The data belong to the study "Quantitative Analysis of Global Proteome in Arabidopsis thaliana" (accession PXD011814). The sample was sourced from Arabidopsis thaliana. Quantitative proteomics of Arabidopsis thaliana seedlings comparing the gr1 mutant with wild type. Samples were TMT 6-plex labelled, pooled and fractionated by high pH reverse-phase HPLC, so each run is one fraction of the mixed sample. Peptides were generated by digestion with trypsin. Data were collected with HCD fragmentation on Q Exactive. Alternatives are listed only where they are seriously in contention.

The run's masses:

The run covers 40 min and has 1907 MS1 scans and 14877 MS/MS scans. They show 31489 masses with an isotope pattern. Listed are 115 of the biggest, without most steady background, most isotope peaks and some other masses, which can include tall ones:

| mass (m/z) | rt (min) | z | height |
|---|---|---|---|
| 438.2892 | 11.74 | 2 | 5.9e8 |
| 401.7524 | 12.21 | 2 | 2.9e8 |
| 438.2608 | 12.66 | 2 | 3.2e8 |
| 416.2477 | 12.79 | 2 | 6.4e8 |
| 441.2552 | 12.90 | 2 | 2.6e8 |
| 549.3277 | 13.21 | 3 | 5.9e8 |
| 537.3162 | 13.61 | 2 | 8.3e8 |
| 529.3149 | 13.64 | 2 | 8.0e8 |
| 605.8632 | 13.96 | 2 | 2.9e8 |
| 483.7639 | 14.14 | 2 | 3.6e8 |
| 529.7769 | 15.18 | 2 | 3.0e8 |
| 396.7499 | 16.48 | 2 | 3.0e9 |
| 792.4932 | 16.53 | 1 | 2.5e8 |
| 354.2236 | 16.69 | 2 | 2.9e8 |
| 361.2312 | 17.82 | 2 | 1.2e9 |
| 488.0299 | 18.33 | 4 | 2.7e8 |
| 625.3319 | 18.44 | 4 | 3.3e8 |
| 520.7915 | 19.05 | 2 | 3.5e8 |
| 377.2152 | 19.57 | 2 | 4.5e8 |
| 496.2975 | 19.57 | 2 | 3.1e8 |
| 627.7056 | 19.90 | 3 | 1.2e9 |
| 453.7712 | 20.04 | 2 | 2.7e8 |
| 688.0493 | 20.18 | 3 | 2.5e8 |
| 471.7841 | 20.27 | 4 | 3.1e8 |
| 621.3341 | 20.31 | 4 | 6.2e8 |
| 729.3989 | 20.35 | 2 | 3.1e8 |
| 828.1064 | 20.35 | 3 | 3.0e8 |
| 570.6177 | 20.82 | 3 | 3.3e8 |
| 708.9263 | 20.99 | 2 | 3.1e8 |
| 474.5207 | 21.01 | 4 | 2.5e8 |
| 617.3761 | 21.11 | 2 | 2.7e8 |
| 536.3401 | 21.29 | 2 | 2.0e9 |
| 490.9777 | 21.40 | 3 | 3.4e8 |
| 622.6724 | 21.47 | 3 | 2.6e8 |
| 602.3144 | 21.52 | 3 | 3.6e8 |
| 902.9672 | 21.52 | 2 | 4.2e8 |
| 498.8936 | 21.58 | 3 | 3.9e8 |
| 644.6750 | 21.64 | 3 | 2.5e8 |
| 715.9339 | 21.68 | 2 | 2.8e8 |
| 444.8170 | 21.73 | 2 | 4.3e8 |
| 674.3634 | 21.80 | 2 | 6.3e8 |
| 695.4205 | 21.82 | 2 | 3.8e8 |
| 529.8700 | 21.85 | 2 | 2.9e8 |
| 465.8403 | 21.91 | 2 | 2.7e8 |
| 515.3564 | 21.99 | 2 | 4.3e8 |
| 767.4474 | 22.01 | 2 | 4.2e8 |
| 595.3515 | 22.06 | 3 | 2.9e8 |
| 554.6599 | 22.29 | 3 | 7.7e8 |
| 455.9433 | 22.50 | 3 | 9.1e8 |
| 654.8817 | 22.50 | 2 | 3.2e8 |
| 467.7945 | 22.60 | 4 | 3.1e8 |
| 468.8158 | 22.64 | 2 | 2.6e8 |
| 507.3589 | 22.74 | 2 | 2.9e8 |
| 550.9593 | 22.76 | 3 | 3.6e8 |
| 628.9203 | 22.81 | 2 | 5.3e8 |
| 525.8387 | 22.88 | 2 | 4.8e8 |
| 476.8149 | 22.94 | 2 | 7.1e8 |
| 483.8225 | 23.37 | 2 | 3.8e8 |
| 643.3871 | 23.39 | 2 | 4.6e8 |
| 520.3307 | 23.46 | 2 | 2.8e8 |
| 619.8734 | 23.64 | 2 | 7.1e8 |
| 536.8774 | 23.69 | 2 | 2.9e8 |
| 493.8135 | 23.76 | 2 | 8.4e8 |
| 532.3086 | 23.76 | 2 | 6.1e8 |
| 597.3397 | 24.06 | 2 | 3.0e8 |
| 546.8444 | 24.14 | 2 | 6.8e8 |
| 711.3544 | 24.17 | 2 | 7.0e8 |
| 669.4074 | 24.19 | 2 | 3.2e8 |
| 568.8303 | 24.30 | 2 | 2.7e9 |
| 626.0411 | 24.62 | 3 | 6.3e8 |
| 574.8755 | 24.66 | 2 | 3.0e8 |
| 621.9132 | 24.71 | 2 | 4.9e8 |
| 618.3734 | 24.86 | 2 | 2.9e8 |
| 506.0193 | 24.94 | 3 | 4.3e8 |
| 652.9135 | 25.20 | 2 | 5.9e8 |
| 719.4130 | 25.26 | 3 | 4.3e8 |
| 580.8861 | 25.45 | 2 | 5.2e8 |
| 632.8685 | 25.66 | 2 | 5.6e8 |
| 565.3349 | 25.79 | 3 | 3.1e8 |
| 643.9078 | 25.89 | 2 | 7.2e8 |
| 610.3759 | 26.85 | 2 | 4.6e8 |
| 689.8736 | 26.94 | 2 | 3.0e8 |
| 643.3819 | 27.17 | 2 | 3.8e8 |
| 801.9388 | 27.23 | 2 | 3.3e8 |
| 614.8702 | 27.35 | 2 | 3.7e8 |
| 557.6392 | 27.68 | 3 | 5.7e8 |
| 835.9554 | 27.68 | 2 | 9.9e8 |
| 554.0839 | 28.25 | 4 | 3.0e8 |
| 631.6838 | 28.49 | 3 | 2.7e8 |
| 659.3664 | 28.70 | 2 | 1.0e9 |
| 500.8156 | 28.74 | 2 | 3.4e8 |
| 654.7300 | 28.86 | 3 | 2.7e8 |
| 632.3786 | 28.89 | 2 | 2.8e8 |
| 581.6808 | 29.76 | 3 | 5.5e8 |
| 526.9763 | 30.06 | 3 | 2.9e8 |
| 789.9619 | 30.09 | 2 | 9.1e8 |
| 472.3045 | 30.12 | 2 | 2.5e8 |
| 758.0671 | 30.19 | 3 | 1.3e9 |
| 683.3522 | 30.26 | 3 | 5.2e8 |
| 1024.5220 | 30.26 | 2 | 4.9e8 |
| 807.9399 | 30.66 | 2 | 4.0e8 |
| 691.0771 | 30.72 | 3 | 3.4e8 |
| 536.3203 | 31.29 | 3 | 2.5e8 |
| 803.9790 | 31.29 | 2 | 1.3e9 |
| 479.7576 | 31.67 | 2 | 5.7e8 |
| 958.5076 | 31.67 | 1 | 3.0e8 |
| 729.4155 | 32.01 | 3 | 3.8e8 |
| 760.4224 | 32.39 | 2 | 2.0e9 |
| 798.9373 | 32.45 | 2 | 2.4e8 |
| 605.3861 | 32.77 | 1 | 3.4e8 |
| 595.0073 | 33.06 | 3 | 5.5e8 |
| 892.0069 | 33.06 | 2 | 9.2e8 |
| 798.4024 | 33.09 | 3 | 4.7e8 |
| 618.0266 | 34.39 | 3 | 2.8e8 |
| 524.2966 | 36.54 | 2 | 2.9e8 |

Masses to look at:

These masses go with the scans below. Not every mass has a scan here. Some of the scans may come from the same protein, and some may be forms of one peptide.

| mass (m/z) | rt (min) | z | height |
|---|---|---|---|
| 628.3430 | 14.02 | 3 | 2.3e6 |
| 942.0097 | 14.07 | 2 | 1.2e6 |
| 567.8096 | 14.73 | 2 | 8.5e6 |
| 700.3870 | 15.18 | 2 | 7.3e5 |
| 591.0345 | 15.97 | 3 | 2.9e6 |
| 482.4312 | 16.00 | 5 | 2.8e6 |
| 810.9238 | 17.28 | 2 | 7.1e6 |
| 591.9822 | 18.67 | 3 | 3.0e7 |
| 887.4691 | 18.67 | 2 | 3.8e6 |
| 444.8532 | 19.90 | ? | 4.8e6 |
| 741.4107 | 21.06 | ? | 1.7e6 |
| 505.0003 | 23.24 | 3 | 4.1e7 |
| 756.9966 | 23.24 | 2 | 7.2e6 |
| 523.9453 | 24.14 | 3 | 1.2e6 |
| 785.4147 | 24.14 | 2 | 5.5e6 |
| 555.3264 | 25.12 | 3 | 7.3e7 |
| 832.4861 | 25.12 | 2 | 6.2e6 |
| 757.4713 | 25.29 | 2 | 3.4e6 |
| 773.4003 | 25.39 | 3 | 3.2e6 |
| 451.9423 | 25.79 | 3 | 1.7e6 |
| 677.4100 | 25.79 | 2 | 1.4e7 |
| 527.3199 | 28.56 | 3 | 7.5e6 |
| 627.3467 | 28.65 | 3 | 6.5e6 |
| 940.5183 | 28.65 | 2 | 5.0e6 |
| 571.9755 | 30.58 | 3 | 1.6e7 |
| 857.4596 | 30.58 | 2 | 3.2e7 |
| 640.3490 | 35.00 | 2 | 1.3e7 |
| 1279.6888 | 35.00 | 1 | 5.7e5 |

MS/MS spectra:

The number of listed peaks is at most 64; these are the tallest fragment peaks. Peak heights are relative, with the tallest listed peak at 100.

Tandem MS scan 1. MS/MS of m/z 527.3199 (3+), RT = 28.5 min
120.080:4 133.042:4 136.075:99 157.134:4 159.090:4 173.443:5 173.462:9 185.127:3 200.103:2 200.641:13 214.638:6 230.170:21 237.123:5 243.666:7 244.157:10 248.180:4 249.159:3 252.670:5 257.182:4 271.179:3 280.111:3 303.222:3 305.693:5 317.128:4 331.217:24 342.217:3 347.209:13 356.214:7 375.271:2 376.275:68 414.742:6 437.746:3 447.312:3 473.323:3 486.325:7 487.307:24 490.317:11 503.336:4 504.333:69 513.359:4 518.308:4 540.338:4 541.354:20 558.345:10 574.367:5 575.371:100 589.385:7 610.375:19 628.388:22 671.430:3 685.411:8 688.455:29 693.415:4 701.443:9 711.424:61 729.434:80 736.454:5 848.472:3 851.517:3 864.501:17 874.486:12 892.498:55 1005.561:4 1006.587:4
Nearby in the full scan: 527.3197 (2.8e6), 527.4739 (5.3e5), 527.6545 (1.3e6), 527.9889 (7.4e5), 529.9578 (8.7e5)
Top hit: (+229.16)-TPLSTYLAQK(+229.16) (80%); alternatively (+229.16)-TPLSTYIAQK(+229.16) (20%)
Ions assigned (first sequence):
136.075 → imm(Y)
157.134 → internal-LA-CO
185.127 → internal-LA
200.103 → internal-AQ
230.170 → whole tag
244.157 → y2-NH3^2
252.670 → y2^2
303.222 → a1
331.217 → b1
376.275 → y1
486.325 → y2-H2O
487.307 → y2-NH3
504.333 → y2
513.359 → a3
541.354 → b3
558.345 → y3-NH3
575.371 → y3
610.375 → b4-H2O
628.388 → b4
671.430 → y4-NH3
688.455 → y4
701.443 → a5
711.424 → b5-H2O
729.434 → b5
851.517 → y5
864.501 → a6
874.486 → b6-H2O
892.498 → b6

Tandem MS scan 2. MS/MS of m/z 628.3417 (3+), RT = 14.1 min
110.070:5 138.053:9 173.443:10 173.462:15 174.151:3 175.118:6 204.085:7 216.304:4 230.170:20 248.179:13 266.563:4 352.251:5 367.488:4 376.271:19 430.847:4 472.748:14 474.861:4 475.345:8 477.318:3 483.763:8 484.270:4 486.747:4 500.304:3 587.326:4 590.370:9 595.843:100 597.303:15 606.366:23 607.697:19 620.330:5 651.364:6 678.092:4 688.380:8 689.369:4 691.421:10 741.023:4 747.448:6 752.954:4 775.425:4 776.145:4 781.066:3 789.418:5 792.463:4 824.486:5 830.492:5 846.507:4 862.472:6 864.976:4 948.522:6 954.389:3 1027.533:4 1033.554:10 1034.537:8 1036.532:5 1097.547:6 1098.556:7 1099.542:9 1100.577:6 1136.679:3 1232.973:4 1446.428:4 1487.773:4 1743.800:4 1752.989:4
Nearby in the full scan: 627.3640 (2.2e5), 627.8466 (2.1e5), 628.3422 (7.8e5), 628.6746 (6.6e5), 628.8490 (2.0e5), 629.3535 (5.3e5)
Top hit: (+229.16)-AAQSTTTNSTTDVK(+229.16) (98%)
Ions assigned:
230.170 → whole tag
376.271 → y1
475.345 → y2
500.304 → b3
587.326 → b4
590.370 → y3
688.380 → b5
691.421 → y4
775.425 → y5-NH3
789.418 → b6
792.463 → y5
862.472 → y6-NH3

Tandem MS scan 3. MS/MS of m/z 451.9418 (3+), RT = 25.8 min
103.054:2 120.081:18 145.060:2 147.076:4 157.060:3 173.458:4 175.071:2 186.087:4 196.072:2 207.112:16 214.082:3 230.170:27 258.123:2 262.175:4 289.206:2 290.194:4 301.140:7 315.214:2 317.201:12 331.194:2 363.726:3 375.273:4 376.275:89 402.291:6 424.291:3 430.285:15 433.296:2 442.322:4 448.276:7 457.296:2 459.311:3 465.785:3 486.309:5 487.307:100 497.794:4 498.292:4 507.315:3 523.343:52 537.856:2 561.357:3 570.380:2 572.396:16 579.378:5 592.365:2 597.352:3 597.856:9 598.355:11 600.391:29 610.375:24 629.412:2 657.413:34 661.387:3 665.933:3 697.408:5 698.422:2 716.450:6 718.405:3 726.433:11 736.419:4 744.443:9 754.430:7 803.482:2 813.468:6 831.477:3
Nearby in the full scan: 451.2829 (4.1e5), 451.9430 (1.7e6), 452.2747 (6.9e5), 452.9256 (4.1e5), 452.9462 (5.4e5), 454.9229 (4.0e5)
Top hit: (+229.16)-SLGLGSSFK(+229.16) (99%)
Ions assigned:
120.081 → imm(F)
145.060 → internal-GS
147.076 → internal-SS-CO
157.060 → internal-SS-H2O
175.071 → internal-SS
230.170 → whole tag
262.175 → y2^2
289.206 → a1
317.201 → b1
376.275 → y1
402.291 → a2
430.285 → b2
459.311 → a3
487.307 → b3
523.343 → y2
572.396 → a4
592.365 → y3-H2O
600.391 → b4
610.375 → y3
657.413 → b5
697.408 → y4
716.450 → a6
726.433 → b6-H2O
736.419 → y5-H2O
744.443 → b6
754.430 → y5
803.482 → a7
813.468 → b7-H2O
831.477 → b7

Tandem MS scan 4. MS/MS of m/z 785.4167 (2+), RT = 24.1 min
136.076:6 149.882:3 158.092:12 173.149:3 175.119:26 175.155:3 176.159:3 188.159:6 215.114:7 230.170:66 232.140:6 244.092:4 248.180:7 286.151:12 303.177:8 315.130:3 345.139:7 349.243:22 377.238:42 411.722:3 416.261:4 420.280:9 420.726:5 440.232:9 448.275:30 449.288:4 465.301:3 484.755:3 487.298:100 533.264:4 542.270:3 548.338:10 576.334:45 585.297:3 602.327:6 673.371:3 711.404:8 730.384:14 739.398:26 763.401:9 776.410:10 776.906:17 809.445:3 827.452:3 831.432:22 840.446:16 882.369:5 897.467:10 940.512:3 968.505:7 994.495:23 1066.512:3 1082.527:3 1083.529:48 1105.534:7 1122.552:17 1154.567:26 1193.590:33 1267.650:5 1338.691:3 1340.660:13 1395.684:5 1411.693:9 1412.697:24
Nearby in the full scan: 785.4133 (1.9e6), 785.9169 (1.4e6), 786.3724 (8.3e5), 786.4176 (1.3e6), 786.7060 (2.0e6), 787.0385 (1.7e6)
Top hit: (+229.16)-FAQYTGAN(+0.98)AIAGR (99%)
Ions assigned:
136.076 → imm(Y)
158.092 → y1-NH3
175.119 → y1
215.114 → y2-NH3
230.170 → whole tag
232.140 → y2
244.092 → internal-GAN(+0.98)
286.151 → y3-NH3
303.177 → y3
315.130 → internal-GAN(+0.98)A
345.139 → internal-TGAN(+0.98)
349.243 → a1
377.238 → b1
416.261 → y4
420.280 → a2
448.275 → b2
487.298 → y5
548.338 → a3
576.334 → b3
585.297 → y6-NH3
602.327 → y6
711.404 → a4
730.384 → y8
739.398 → b4
776.410 → parent-H2O^2
776.906 → parent-NH3^2
831.432 → y9
840.446 → b5
897.467 → b6
940.512 → a7
968.505 → b7
994.495 → y10
1066.512 → b8-NH3
1083.529 → b8
1105.534 → y11-NH3
1122.552 → y11
1154.567 → b9
1193.590 → y12
1267.650 → b10
1338.691 → b11

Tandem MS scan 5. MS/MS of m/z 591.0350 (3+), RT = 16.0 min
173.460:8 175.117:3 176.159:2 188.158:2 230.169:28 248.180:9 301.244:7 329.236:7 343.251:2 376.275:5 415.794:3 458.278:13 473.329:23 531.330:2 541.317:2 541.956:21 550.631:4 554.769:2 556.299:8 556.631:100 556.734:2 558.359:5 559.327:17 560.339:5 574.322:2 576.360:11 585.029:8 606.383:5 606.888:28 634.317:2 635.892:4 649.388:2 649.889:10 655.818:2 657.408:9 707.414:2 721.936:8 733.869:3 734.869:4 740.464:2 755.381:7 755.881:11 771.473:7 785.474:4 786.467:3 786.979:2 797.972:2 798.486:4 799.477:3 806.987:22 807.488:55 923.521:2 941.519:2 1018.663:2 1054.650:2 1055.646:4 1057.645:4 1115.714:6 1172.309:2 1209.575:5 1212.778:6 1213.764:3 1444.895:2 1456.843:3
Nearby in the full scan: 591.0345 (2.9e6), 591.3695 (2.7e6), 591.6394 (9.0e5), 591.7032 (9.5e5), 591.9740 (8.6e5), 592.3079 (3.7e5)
Top hit: (+229.16)-VETPPSTK(+229.16)PK(+229.16) (99%)
Ions assigned:
230.169 → whole tag
301.244 → a1
329.236 → b1
376.275 → y1
415.794 → y3^2
458.278 → b2
473.329 → y2
531.330 → a3
541.317 → b3-H2O
558.359 → y6^2
559.327 → b3
585.029 → parent-H2O^3
606.888 → y7^2
649.889 → b8^2
657.408 → y8^2
721.936 → y9^2
941.519 → b7
1018.663 → y5
1115.714 → y6
1212.778 → y7

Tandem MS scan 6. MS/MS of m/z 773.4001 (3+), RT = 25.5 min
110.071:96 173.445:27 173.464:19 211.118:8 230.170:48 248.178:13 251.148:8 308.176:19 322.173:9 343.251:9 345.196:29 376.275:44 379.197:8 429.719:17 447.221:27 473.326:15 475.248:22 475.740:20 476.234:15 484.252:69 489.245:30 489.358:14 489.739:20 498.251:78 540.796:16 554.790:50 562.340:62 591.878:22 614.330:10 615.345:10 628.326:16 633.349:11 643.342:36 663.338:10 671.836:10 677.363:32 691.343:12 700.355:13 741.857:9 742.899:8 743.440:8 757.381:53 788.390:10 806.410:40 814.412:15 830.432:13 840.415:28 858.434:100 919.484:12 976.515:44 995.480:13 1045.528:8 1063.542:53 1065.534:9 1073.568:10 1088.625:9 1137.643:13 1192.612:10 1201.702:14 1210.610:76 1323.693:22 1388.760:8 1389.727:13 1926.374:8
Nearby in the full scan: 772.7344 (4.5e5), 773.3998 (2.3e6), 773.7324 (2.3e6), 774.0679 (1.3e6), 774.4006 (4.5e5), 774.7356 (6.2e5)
Top hit: (+229.16)-GC(+57.02)PVNTHLFSGIEDGEK(+229.16) (99%)
Ions assigned:
110.071 → imm(H)
230.170 → whole tag
251.148 → internal-HL
376.275 → y1
447.221 → b2
489.245 → b7-H2O^2
489.739 → b7-NH3^2
498.251 → b7^2
554.790 → b8^2
562.340 → y3
615.345 → a4
628.326 → b9^2
643.342 → b4
663.338 → b10-NH3^2
671.836 → b10^2
677.363 → y4
691.343 → b11-H2O^2
700.355 → b11^2
757.381 → b5
788.390 → y5-H2O
806.410 → y5
830.432 → a6
840.415 → b6-H2O
858.434 → b6
919.484 → y6
976.515 → y7
995.480 → b7
1045.528 → y8-H2O
1063.542 → y8
1192.612 → y9-H2O
1210.610 → y9
1323.693 → y10

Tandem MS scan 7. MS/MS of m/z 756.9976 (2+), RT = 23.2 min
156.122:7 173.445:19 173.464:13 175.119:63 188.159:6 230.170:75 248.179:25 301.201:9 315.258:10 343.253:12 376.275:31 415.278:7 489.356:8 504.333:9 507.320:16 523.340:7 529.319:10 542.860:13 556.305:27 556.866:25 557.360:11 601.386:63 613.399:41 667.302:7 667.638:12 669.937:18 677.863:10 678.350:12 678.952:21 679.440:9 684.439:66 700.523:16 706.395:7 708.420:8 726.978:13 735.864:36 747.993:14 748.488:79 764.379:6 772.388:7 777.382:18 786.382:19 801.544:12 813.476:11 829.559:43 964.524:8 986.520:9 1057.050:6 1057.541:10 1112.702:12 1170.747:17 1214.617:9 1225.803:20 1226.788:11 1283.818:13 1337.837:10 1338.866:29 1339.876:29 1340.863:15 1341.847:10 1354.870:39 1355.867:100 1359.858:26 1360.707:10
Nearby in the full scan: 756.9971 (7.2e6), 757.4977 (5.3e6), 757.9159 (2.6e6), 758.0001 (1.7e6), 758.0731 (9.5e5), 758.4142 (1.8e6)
Top hit: (+229.16)-LK(+229.16)EPSVLLR (99%)
Ions assigned:
175.119 → y1
230.170 → whole tag
315.258 → a1
343.253 → b1
507.320 → b5^2
556.866 → b6^2
613.399 → b7^2
669.937 → b8^2
684.439 → y6
700.523 → b2
747.993 → parent-H2O^2
748.488 → parent-NH3^2
801.544 → a3
813.476 → y7
829.559 → b3
1112.702 → b6
1170.747 → y8
1225.803 → b7
1338.866 → b8
1339.876 → b8 13C

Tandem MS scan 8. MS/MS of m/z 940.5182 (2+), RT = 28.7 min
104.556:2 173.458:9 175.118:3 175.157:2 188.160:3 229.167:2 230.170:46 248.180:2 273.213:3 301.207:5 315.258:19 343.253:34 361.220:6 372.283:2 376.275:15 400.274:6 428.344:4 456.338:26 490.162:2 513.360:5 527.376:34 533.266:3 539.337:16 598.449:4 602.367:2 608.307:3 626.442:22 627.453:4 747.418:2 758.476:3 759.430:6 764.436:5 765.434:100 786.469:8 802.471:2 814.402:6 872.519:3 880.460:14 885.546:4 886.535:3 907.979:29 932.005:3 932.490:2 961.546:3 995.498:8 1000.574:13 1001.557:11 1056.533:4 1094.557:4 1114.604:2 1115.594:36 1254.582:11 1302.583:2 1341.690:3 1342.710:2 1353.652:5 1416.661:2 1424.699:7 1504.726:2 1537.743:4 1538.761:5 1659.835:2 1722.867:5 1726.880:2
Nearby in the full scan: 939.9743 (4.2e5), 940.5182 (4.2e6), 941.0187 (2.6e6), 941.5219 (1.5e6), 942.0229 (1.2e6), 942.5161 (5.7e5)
Top hit: (+229.16)-IIAVC(+57.02)VDDPEYK(+229.16) (99%)
Ions assigned:
230.170 → whole tag
315.258 → a1
343.253 → b1
376.275 → y1
428.344 → a2
456.338 → b2
490.162 → internal-C(+57.02)VDD
527.376 → b3
539.337 → y2
598.449 → a4
626.442 → b4
747.418 → y4-H2O
758.476 → a5
765.434 → y4
786.469 → b5
880.460 → y5
885.546 → b6
932.005 → parent-NH3^2
995.498 → y6
1000.574 → b7
1094.557 → y7
1115.594 → b8
1254.582 → y8
1341.690 → b10
1353.652 → y9
1424.699 → y10

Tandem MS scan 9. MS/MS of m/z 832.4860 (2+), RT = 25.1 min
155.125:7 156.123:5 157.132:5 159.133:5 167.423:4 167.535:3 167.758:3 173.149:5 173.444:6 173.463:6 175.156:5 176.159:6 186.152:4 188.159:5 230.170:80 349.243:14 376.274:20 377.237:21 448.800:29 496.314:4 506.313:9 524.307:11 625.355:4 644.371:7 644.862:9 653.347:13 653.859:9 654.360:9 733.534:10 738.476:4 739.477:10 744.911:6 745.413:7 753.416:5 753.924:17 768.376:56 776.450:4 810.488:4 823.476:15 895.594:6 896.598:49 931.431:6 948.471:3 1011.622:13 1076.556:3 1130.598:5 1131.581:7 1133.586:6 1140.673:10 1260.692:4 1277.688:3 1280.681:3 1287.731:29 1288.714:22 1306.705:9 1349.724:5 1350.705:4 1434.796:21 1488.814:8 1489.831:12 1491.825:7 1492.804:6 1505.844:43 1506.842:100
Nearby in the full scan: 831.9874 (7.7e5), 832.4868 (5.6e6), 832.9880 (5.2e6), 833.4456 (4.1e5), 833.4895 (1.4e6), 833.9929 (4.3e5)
Top hit: (+229.16)-FFEDYK(+229.16)K(+229.16) (99%)
Ions assigned:
230.170 → whole tag
349.243 → a1
376.274 → y1
377.237 → b1
496.314 → a2
506.313 → y4^2
524.307 → b2
625.355 → a3
644.371 → y6^2
644.862 → b6^2
653.347 → b3
733.534 → y2
768.376 → b4
823.476 → parent-H2O^2
896.598 → y3
931.431 → b5
1011.622 → y4
1140.673 → y5
1287.731 → y6
1288.714 → b6

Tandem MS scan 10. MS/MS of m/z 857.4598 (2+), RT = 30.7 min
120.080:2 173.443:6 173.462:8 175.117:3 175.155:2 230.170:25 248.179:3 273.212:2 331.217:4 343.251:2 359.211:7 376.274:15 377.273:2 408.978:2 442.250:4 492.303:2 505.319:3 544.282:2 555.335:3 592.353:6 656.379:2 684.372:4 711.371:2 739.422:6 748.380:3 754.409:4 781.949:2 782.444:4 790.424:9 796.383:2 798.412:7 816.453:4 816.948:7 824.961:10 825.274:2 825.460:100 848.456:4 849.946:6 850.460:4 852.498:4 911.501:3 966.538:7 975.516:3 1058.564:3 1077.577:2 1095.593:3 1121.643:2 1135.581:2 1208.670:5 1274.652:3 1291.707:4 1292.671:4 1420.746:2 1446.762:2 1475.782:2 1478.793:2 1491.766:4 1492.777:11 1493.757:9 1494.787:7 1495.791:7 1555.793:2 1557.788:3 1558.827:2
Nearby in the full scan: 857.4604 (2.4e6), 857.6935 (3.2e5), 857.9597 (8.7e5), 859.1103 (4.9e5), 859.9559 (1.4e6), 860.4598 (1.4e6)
Top hit: (+229.16)-EM(+15.99)LENLFSEK(+229.16) (99%)
Ions assigned:
120.080 → imm(F)
230.170 → whole tag
331.217 → a1
359.211 → b1
376.274 → y1
442.250 → b2-CH4SO
505.319 → y2
555.335 → b3-CH4SO
592.353 → y3
739.422 → y4
748.380 → b4
825.460 → parent-CH4SO^2
848.456 → parent-H2O^2
852.498 → y5
911.501 → b6-CH4SO
966.538 → y6
975.516 → b6
1077.577 → y7-H2O
1095.593 → y7
1208.670 → y8
1274.652 → b9-CH4SO
1291.707 → y9-CH4SO

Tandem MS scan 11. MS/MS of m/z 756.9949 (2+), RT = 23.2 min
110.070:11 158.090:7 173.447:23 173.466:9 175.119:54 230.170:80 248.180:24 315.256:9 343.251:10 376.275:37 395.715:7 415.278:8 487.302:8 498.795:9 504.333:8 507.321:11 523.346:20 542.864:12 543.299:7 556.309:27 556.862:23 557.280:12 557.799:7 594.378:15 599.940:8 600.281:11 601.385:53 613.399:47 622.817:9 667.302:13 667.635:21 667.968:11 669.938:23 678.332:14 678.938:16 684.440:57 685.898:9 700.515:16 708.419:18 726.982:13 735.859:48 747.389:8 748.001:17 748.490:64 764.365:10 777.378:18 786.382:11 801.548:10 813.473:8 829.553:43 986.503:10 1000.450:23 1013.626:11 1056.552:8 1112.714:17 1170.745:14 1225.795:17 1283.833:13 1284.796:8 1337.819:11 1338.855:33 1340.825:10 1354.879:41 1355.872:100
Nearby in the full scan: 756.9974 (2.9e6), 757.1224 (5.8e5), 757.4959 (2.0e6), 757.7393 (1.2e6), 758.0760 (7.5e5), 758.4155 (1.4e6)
Same precursor as scan 7 and at about the same time. Shared peaks include that scan's b7, b7^2, b8, b8^2, y1, y6, y7 and y8.
Top hit: (+229.16)-LK(+229.16)EPSVLLR (99%)
Ions assigned:
158.090 → y1-NH3
175.119 → y1
230.170 → whole tag
315.256 → a1
343.251 → b1
507.321 → b5^2
556.862 → b6^2
613.399 → b7^2
669.938 → b8^2
684.440 → y6
700.515 → b2
748.001 → parent-H2O^2
748.490 → parent-NH3^2
801.548 → a3
813.473 → y7
829.553 → b3
1013.626 → b5
1112.714 → b6
1170.745 → y8
1225.795 → b7
1338.855 → b8

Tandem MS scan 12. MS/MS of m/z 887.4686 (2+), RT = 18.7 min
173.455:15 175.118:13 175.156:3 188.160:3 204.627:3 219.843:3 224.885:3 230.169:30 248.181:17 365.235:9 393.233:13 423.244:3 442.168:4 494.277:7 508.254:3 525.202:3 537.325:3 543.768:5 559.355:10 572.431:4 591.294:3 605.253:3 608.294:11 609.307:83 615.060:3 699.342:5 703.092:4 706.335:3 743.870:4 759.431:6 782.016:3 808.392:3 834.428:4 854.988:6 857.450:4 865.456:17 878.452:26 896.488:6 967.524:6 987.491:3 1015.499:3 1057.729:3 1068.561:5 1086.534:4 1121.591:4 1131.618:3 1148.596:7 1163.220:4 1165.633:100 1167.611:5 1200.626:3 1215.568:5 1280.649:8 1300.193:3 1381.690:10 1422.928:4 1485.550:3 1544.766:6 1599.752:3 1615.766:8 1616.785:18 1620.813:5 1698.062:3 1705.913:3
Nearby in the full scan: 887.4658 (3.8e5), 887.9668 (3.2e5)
Top hit: (+229.16)-YTDPTAHAEVTAIR (99%)
Ions assigned:
175.118 → y1
230.169 → whole tag
365.235 → a1
393.233 → b1
494.277 → b2
508.254 → b7^2
543.768 → b8^2
559.355 → y5
591.294 → b3-H2O
608.294 → b9^2
609.307 → b3
699.342 → b11-H2O^2
743.870 → b12^2
759.431 → y7
878.452 → b6
896.488 → y8
967.524 → y9
1015.499 → b7
1068.561 → y10
1086.534 → b8
1148.596 → y11-NH3
1165.633 → y11
1215.568 → b9
1280.649 → y12
1381.690 → y13

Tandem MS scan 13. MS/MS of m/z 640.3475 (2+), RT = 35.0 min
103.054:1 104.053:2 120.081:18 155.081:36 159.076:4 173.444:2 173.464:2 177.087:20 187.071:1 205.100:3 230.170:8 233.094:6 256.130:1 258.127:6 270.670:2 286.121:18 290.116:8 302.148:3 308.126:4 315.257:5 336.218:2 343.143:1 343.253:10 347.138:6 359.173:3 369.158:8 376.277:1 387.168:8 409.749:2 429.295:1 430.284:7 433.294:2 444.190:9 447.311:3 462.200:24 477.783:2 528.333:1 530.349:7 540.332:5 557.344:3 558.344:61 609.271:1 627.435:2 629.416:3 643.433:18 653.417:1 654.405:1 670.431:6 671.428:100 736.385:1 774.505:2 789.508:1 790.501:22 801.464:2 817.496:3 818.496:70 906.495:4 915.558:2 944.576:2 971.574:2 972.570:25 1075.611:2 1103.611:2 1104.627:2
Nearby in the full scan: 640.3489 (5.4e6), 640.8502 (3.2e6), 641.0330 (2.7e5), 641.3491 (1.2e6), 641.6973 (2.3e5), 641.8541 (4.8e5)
Top hit: (+229.16)-ISQLFPGMTG (99%)
Ions assigned:
104.053 → imm(M)
120.081 → imm(F)
155.081 → internal-PG
159.076 → y2-H2O
177.087 → y2
205.100 → internal-MT-CO
230.170 → whole tag
233.094 → internal-MT
286.121 → internal-PGM
290.116 → y3-H2O
302.148 → internal-FPG
308.126 → y3
315.257 → a1
343.253 → b1
347.138 → y4-H2O
387.168 → internal-PGMT
430.284 → b2
444.190 → y5-H2O
462.200 → y5
530.349 → a3
540.332 → b3-H2O
558.344 → b3
609.271 → y6
643.433 → a4
653.417 → b4-H2O
654.405 → b4-NH3
671.428 → b4
790.501 → a5
801.464 → b5-NH3
818.496 → b5
944.576 → a7
972.570 → b7
1075.611 → a8
1103.611 → b8

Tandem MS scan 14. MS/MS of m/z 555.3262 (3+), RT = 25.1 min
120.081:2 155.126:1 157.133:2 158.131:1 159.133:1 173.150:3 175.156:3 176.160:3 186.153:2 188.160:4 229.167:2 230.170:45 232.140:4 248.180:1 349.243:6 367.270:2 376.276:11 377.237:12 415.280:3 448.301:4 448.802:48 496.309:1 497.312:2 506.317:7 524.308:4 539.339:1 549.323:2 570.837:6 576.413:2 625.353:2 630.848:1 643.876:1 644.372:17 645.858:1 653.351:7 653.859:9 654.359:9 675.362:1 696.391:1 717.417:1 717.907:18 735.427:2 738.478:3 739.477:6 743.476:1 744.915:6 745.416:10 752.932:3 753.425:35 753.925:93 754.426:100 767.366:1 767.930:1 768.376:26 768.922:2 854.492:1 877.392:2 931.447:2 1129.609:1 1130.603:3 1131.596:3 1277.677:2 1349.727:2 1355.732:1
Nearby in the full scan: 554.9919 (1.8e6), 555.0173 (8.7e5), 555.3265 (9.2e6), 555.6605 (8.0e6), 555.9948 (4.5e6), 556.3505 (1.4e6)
Same neutral mass as scan 9, in a different charge state and at about the same time. Recurring here: scan 9's b1, b2, b3, b4, b5, y1, y4^2 and y6^2.
Top hit: (+229.16)-FFEDYK(+229.16)K(+229.16) (99%)
Ions assigned:
120.081 → imm(F)
230.170 → whole tag
349.243 → a1
367.270 → y2^2
376.276 → y1
377.237 → b1
448.802 → y3^2
496.309 → a2
497.312 → y4-H2O^2
506.317 → y4^2
524.308 → b2
549.323 → parent-H2O^3
570.837 → y5^2
625.353 → a3
644.372 → y6^2
653.351 → b3
768.376 → b4
931.447 → b5

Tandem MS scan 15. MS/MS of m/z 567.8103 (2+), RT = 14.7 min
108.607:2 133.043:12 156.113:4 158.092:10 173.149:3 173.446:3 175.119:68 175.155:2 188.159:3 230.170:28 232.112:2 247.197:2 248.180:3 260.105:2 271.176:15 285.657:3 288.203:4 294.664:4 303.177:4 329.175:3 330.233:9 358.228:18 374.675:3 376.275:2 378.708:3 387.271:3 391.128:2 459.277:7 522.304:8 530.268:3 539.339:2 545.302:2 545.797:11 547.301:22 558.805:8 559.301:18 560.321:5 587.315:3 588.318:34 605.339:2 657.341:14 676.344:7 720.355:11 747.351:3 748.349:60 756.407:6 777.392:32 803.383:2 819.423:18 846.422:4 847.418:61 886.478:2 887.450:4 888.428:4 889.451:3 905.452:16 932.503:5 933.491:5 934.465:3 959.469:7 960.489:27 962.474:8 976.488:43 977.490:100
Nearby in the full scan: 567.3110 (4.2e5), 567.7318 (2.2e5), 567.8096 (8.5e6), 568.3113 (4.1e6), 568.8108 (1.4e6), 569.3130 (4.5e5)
Top hit: (+229.16)-QTEC(+57.02)VIR (99%)
Ions assigned:
133.043 → imm(C(cam))
158.092 → y1-NH3
175.119 → y1
230.170 → whole tag
232.112 → internal-C(+57.02)V-CO
260.105 → internal-C(+57.02)V
271.176 → y2-NH3
288.203 → y2
330.233 → a1
358.228 → b1
387.271 → y3
391.128 → internal-TEC(+57.02)
459.277 → b2
547.301 → y4
558.805 → parent-H2O^2
559.301 → parent-NH3^2
560.321 → a3
588.318 → b3
676.344 → y5
720.355 → a4
748.349 → b4
777.392 → y6
819.423 → a5
847.418 → b5

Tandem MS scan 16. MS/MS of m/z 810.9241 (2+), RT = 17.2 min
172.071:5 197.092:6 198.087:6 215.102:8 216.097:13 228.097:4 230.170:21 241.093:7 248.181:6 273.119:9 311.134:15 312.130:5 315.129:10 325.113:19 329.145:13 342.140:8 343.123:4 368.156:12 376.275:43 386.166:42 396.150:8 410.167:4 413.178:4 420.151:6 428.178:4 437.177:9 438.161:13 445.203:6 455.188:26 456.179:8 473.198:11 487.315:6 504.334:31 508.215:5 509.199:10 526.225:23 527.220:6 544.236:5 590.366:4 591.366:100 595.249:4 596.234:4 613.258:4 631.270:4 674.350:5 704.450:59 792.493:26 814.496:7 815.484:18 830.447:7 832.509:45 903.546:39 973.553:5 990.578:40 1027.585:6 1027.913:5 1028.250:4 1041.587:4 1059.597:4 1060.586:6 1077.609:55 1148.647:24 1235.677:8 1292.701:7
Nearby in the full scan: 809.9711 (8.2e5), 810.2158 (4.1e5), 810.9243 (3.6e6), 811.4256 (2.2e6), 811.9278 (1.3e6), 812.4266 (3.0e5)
Top hit: (+42.01)-ATNGSASSAQLSQK(+229.16) (99%)
Ions assigned:
172.071 → internal-NG
197.092 → b2-H2O
198.087 → internal-TN-H2O
215.102 → b2
216.097 → internal-TN
230.170 → whole tag
273.119 → internal-TNG
311.134 → b3-H2O
329.145 → b3
368.156 → b4-H2O
376.275 → y1
386.166 → b4
445.203 → a5
455.188 → b5-H2O
473.198 → b5
504.334 → y2
526.225 → b6-H2O
544.236 → b6
591.366 → y3
613.258 → b7-H2O
631.270 → b7
704.450 → y4
814.496 → y5-H2O
815.484 → y5-NH3
832.509 → y5
903.546 → y6
973.553 → y7-NH3
990.578 → y7
1059.597 → y8-H2O
1060.586 → y8-NH3
1077.609 → y8
1148.647 → y9
1235.677 → y10
1292.701 → y11

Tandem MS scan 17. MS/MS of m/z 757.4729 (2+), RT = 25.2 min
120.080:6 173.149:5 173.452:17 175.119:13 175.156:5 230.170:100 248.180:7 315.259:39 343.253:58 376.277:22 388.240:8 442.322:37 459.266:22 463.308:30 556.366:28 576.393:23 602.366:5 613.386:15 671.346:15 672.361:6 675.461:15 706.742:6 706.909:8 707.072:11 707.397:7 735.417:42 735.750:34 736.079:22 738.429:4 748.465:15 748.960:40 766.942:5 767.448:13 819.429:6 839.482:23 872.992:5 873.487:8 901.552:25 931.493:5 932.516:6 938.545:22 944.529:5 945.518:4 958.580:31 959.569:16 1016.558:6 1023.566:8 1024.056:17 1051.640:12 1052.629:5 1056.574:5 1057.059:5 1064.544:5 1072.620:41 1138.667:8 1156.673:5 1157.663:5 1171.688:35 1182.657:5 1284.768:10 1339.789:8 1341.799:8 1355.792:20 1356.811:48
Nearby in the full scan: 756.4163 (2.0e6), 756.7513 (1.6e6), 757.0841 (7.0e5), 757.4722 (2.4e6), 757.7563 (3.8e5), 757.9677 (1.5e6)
Top hit: (+229.16)-IVNGPEVLSK(+229.16) (99%)
Ions assigned:
230.170 → whole tag
315.259 → a1
343.253 → b1
376.277 → y1
442.322 → b2
463.308 → y2
556.366 → b3
576.393 → y3
613.386 → b4
675.461 → y4
748.465 → parent-H2O^2
748.960 → parent-NH3^2
839.482 → b6
901.552 → y6
938.545 → b7
958.580 → y7
1051.640 → b8
1072.620 → y8
1138.667 → b9
1171.688 → y9

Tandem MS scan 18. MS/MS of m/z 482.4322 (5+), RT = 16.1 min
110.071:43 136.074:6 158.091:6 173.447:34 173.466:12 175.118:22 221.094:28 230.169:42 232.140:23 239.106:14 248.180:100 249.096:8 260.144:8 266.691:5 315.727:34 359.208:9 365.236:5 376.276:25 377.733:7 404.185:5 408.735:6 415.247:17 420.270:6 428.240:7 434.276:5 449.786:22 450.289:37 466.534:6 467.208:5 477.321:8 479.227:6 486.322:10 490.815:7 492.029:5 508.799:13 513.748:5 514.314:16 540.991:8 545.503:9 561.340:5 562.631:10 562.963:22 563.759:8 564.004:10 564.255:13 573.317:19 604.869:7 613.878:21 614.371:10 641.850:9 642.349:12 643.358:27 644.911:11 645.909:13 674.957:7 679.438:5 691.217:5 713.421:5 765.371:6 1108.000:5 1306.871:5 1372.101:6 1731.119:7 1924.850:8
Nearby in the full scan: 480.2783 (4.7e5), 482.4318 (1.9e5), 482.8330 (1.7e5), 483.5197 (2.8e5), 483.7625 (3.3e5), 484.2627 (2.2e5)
Top hit: not identified

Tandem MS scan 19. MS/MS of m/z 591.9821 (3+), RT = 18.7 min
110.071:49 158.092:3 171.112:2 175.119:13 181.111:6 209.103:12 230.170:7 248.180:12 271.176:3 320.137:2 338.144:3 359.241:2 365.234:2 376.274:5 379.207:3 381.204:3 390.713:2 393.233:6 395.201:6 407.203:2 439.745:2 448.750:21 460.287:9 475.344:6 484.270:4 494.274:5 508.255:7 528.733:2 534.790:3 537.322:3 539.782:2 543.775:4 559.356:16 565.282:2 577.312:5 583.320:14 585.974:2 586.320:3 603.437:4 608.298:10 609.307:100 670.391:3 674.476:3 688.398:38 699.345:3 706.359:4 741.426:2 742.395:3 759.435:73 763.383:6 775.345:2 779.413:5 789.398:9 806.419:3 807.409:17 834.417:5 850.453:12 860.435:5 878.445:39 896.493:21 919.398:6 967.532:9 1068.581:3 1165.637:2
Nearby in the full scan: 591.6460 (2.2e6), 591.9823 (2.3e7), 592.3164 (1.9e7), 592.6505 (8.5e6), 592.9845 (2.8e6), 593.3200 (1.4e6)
Same neutral mass as scan 12, in a different charge state and at about the same time. Shared peaks include scan 12's b9^2, y1, y5, y7, y8, y9, y10 and y11.
Top hit: (+229.16)-YTDPTAHAEVTAIR (99%)
Ions assigned:
110.071 → imm(H)
158.092 → y1-NH3
175.119 → y1
209.103 → internal-AH
230.170 → whole tag
271.176 → y2-NH3
320.137 → internal-HAE-H2O
338.144 → internal-HAE
359.241 → y3
365.234 → a1
393.233 → b1
407.203 → internal-PTAH
439.745 → y8-H2O^2
448.750 → y8^2
460.287 → y4
484.270 → y9^2
508.255 → b7^2
534.790 → y10^2
543.775 → b8^2
559.356 → y5
583.320 → y11^2
585.974 → parent-H2O^3
608.298 → b9^2
609.307 → b3
670.391 → y6-H2O
688.398 → y6
699.345 → b11-H2O^2
706.359 → b4
741.426 → y7-H2O
759.435 → y7
779.413 → a5
789.398 → b5-H2O
807.409 → b5
850.453 → a6
860.435 → b6-H2O
878.445 → b6
896.493 → y8
967.532 → y9
1068.581 → y10
1165.637 → y11

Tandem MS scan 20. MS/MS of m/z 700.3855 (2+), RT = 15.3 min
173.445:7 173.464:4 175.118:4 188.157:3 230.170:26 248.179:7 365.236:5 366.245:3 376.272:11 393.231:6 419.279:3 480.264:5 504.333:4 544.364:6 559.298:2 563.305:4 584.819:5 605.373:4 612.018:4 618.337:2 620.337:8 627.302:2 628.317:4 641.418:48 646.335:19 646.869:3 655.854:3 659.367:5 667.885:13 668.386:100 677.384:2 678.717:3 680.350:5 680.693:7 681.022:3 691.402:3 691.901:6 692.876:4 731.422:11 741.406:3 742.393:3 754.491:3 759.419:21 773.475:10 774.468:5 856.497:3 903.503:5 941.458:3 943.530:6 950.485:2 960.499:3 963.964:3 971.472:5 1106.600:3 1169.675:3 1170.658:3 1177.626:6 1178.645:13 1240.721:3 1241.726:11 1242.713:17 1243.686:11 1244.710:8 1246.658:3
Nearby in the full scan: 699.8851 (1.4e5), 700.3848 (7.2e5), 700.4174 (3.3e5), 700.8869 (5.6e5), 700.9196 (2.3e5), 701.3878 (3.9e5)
Top hit: (+229.16)-YSM(+15.99)PATQK(+229.16) (90%)
Ions assigned:
230.170 → whole tag
365.236 → a1
376.272 → y1
393.231 → b1
480.264 → b2
504.333 → y2
605.373 → y3
627.302 → b3
668.386 → parent-CH4SO^2
773.475 → y5
960.499 → b7-CH4SO
Looks chimeric with: (+229.16)-GGQSSIPPAK(+229.16) (2+, m/z 700.42): y3 544.364, b4 559.298, y4 641.418, b5 646.335, b6 759.419

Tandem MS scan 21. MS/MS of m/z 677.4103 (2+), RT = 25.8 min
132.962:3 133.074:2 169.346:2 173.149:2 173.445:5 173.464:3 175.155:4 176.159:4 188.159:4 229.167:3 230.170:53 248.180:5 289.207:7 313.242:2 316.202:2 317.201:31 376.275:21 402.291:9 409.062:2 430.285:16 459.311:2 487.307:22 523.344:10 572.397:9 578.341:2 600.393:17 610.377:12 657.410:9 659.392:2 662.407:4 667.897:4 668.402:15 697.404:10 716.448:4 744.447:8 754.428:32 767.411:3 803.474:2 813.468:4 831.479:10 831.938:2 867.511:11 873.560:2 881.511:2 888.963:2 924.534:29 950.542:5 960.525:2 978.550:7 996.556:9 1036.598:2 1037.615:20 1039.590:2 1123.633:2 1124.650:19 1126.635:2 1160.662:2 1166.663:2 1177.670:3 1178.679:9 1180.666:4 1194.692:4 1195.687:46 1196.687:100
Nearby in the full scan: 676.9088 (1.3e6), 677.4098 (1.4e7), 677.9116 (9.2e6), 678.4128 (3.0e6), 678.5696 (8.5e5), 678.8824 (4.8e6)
The same neutral mass as scan 3, at another charge and at about the same time. Shared peaks include that scan's b5, b6, b7, y1, y2, y3, y4 and y5.
Top hit: (+229.16)-SLGLGSSFK(+229.16) (99%)
Ions assigned:
230.170 → whole tag
289.207 → a1
317.201 → b1
376.275 → y1
402.291 → a2
430.285 → b2
459.311 → a3
487.307 → b3
523.344 → y2
572.397 → a4
600.393 → b4
610.377 → y3
657.410 → b5
668.402 → parent-H2O^2
697.404 → y4
716.448 → a6
744.447 → b6
754.428 → y5
813.468 → b7-H2O
831.479 → b7
867.511 → y6
924.534 → y7
960.525 → b8-H2O
978.550 → b8
1037.615 → y8

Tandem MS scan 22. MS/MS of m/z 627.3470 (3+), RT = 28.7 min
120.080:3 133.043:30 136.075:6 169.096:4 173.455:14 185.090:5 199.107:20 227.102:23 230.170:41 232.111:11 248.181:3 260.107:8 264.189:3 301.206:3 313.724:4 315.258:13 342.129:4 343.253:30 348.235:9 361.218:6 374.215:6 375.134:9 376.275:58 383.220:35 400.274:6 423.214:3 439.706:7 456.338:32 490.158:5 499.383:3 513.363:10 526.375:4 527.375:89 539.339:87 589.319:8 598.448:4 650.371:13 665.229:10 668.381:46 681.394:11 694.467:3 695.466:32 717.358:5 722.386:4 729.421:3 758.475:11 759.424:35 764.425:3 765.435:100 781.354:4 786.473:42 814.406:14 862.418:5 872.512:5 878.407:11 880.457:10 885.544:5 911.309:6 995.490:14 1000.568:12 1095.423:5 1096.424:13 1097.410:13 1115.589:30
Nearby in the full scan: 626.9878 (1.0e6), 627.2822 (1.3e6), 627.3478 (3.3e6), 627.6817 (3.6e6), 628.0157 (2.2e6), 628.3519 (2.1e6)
Same neutral mass as scan 8, in a different charge state and at about the same time. Shared peaks include scan 8's b6, b7, b8, y1, y2, y4, y5 and y6.
Top hit: (+229.16)-IIAVC(+57.02)VDDPEYK(+229.16) (99%)
Ions assigned:
133.043 → imm(C(cam))
136.075 → imm(Y)
199.107 → internal-PE-CO
227.102 → internal-PE
230.170 → whole tag
232.111 → internal-VC(+57.02)-CO
260.107 → internal-VC(+57.02)
315.258 → a1
342.129 → internal-DPE
343.253 → b1
374.215 → y4-H2O^2
375.134 → internal-C(+57.02)VD
376.275 → y1
383.220 → y4^2
456.338 → b2
490.158 → internal-C(+57.02)VDD
499.383 → a3
527.375 → b3
539.339 → y2
650.371 → y3-H2O
668.381 → y3
758.475 → a5
765.435 → y4
786.473 → b5
880.457 → y5
885.544 → b6
995.490 → y6
1000.568 → b7
1115.589 → b8

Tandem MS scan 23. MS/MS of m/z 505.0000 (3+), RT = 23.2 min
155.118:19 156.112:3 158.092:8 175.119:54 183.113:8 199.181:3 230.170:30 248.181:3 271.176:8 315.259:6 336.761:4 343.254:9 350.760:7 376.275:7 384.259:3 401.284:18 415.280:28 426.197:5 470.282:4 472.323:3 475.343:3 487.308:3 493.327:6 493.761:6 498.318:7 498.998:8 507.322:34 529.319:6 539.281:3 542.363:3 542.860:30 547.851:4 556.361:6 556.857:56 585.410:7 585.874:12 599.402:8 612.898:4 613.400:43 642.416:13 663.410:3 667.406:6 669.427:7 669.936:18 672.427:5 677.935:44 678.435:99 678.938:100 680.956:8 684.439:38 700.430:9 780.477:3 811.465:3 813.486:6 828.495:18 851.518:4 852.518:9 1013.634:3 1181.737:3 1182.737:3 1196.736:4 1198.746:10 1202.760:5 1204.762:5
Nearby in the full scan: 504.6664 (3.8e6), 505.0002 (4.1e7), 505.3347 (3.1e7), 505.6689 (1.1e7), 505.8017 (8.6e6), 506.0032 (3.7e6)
The same neutral mass as scan 7, at another charge and at about the same time. Shared peaks include that scan's b1, b5^2, b6^2, b7^2, b8^2, y1, y6 and y7.
Top hit: (+229.16)-LK(+229.16)EPSVLLR (99%)
Ions assigned:
158.092 → y1-NH3
175.119 → y1
230.170 → whole tag
271.176 → y2-NH3
315.259 → a1
343.254 → b1
350.760 → b2^2
384.259 → y3-NH3
401.284 → y3
415.280 → b3^2
487.308 → internal-K(+229.16)E
498.318 → b5-H2O^2
498.998 → parent-H2O^3
507.322 → b5^2
547.851 → b6-H2O^2
556.857 → b6^2
585.874 → y8^2
613.400 → b7^2
667.406 → y6-NH3
669.936 → b8^2
684.439 → y6
813.486 → y7
1013.634 → b5

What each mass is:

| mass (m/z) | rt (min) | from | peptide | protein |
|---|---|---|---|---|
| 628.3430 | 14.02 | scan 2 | (+229.16)-AAQSTTTNSTTDVK(+229.16) | Clustered mitochondria protein homolog (A0A7G2EQQ3) |
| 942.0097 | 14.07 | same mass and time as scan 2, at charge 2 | (+229.16)-AAQSTTTNSTTDVK(+229.16) | Clustered mitochondria protein homolog (A0A7G2EQQ3) |
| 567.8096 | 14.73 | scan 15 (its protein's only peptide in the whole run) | (+229.16)-QTEC(+57.02)VIR | SLY1 (rests on one peptide) |
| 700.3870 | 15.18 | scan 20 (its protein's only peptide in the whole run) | (+229.16)-YSM(+15.99)PATQK(+229.16) | UBP14 (rests on one peptide) |
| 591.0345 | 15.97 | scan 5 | (+229.16)-VETPPSTK(+229.16)PK(+229.16) | TIC40 |
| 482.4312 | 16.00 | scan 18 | no label | - |
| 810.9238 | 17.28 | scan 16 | (+42.01)-ATNGSASSAQLSQK(+229.16) | RPSaA |
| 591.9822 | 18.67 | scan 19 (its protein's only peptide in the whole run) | (+229.16)-YTDPTAHAEVTAIR | GSDA (rests on one peptide) |
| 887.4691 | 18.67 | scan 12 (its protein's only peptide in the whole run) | (+229.16)-YTDPTAHAEVTAIR | GSDA (rests on one peptide) |
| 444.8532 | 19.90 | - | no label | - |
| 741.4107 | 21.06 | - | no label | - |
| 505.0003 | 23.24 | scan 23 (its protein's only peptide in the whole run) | (+229.16)-LK(+229.16)EPSVLLR | VHA-E1 (or a close relative) (rests on one peptide) |
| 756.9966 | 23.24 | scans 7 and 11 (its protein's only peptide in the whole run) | (+229.16)-LK(+229.16)EPSVLLR | VHA-E1 (or a close relative) (rests on one peptide) |
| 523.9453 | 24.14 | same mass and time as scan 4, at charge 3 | (+229.16)-FAQYTGAN(+0.98)AIAGR | RPSaA |
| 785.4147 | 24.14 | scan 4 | (+229.16)-FAQYTGAN(+0.98)AIAGR | RPSaA |
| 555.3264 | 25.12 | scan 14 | (+229.16)-FFEDYK(+229.16)K(+229.16) | PPA5 (or a close relative) |
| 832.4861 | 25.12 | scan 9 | (+229.16)-FFEDYK(+229.16)K(+229.16) | PPA5 (or a close relative) |
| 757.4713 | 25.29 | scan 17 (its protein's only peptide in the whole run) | (+229.16)-IVNGPEVLSK(+229.16) | NSF (rests on one peptide) |
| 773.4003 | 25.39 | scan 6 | (+229.16)-GC(+57.02)PVNTHLFSGIEDGEK(+229.16) | RP1 |
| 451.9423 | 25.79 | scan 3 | (+229.16)-SLGLGSSFK(+229.16) | RP1 |
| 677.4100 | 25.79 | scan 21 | (+229.16)-SLGLGSSFK(+229.16) | RP1 |
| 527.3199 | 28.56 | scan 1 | (+229.16)-TPLSTYLAQK(+229.16) (I or L uncertain) | RP1 (or a close relative) |
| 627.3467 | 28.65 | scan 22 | (+229.16)-IIAVC(+57.02)VDDPEYK(+229.16) | PPA5 (or a close relative) |
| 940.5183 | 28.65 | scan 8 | (+229.16)-IIAVC(+57.02)VDDPEYK(+229.16) | PPA5 (or a close relative) |
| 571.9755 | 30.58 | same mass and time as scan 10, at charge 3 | (+229.16)-EM(+15.99)LENLFSEK(+229.16) | Clustered mitochondria protein homolog (A0A7G2EQQ3) |
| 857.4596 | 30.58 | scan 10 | (+229.16)-EM(+15.99)LENLFSEK(+229.16) | Clustered mitochondria protein homolog (A0A7G2EQQ3) |
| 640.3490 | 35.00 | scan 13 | (+229.16)-ISQLFPGMTG | TIC40 |
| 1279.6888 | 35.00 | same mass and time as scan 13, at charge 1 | (+229.16)-ISQLFPGMTG | TIC40 |

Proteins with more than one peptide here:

- Scans 1, 3, 6 and 21: 3 peptides of Pyruvate, phosphate dikinase regulatory protein 1, chloroplastic (RP1, O49562). These scans cover residues 148-164, 276-285 and 332-340 of its 403 residues. 1 of the peptides could also come from a close relative.
- Scans 2 and 10: 2 peptides of Clustered mitochondria protein homolog (AT9943_LOCUS13402, A0A7G2EQQ3). These scans cover residues 13-26 and 1572-1581 of its 1634 residues.
- Scans 4 and 16: 2 peptides of Small ribosomal subunit protein uS2z (RPSaA, Q08682). These scans cover residues 2-15 and 94-106 of its 298 residues.
- Scans 5 and 13: 2 peptides of Protein TIC 40, chloroplastic (TIC40, Q9FMD5). These scans cover residues 196-205 and 438-447 of its 447 residues.
- Scans 8, 9, 14 and 22: 2 peptides of Soluble inorganic pyrophosphatase 5 (PPA5, O82597). These scans cover residues 142-153 and 172-178 of its 216 residues. Each could also come from a close relative.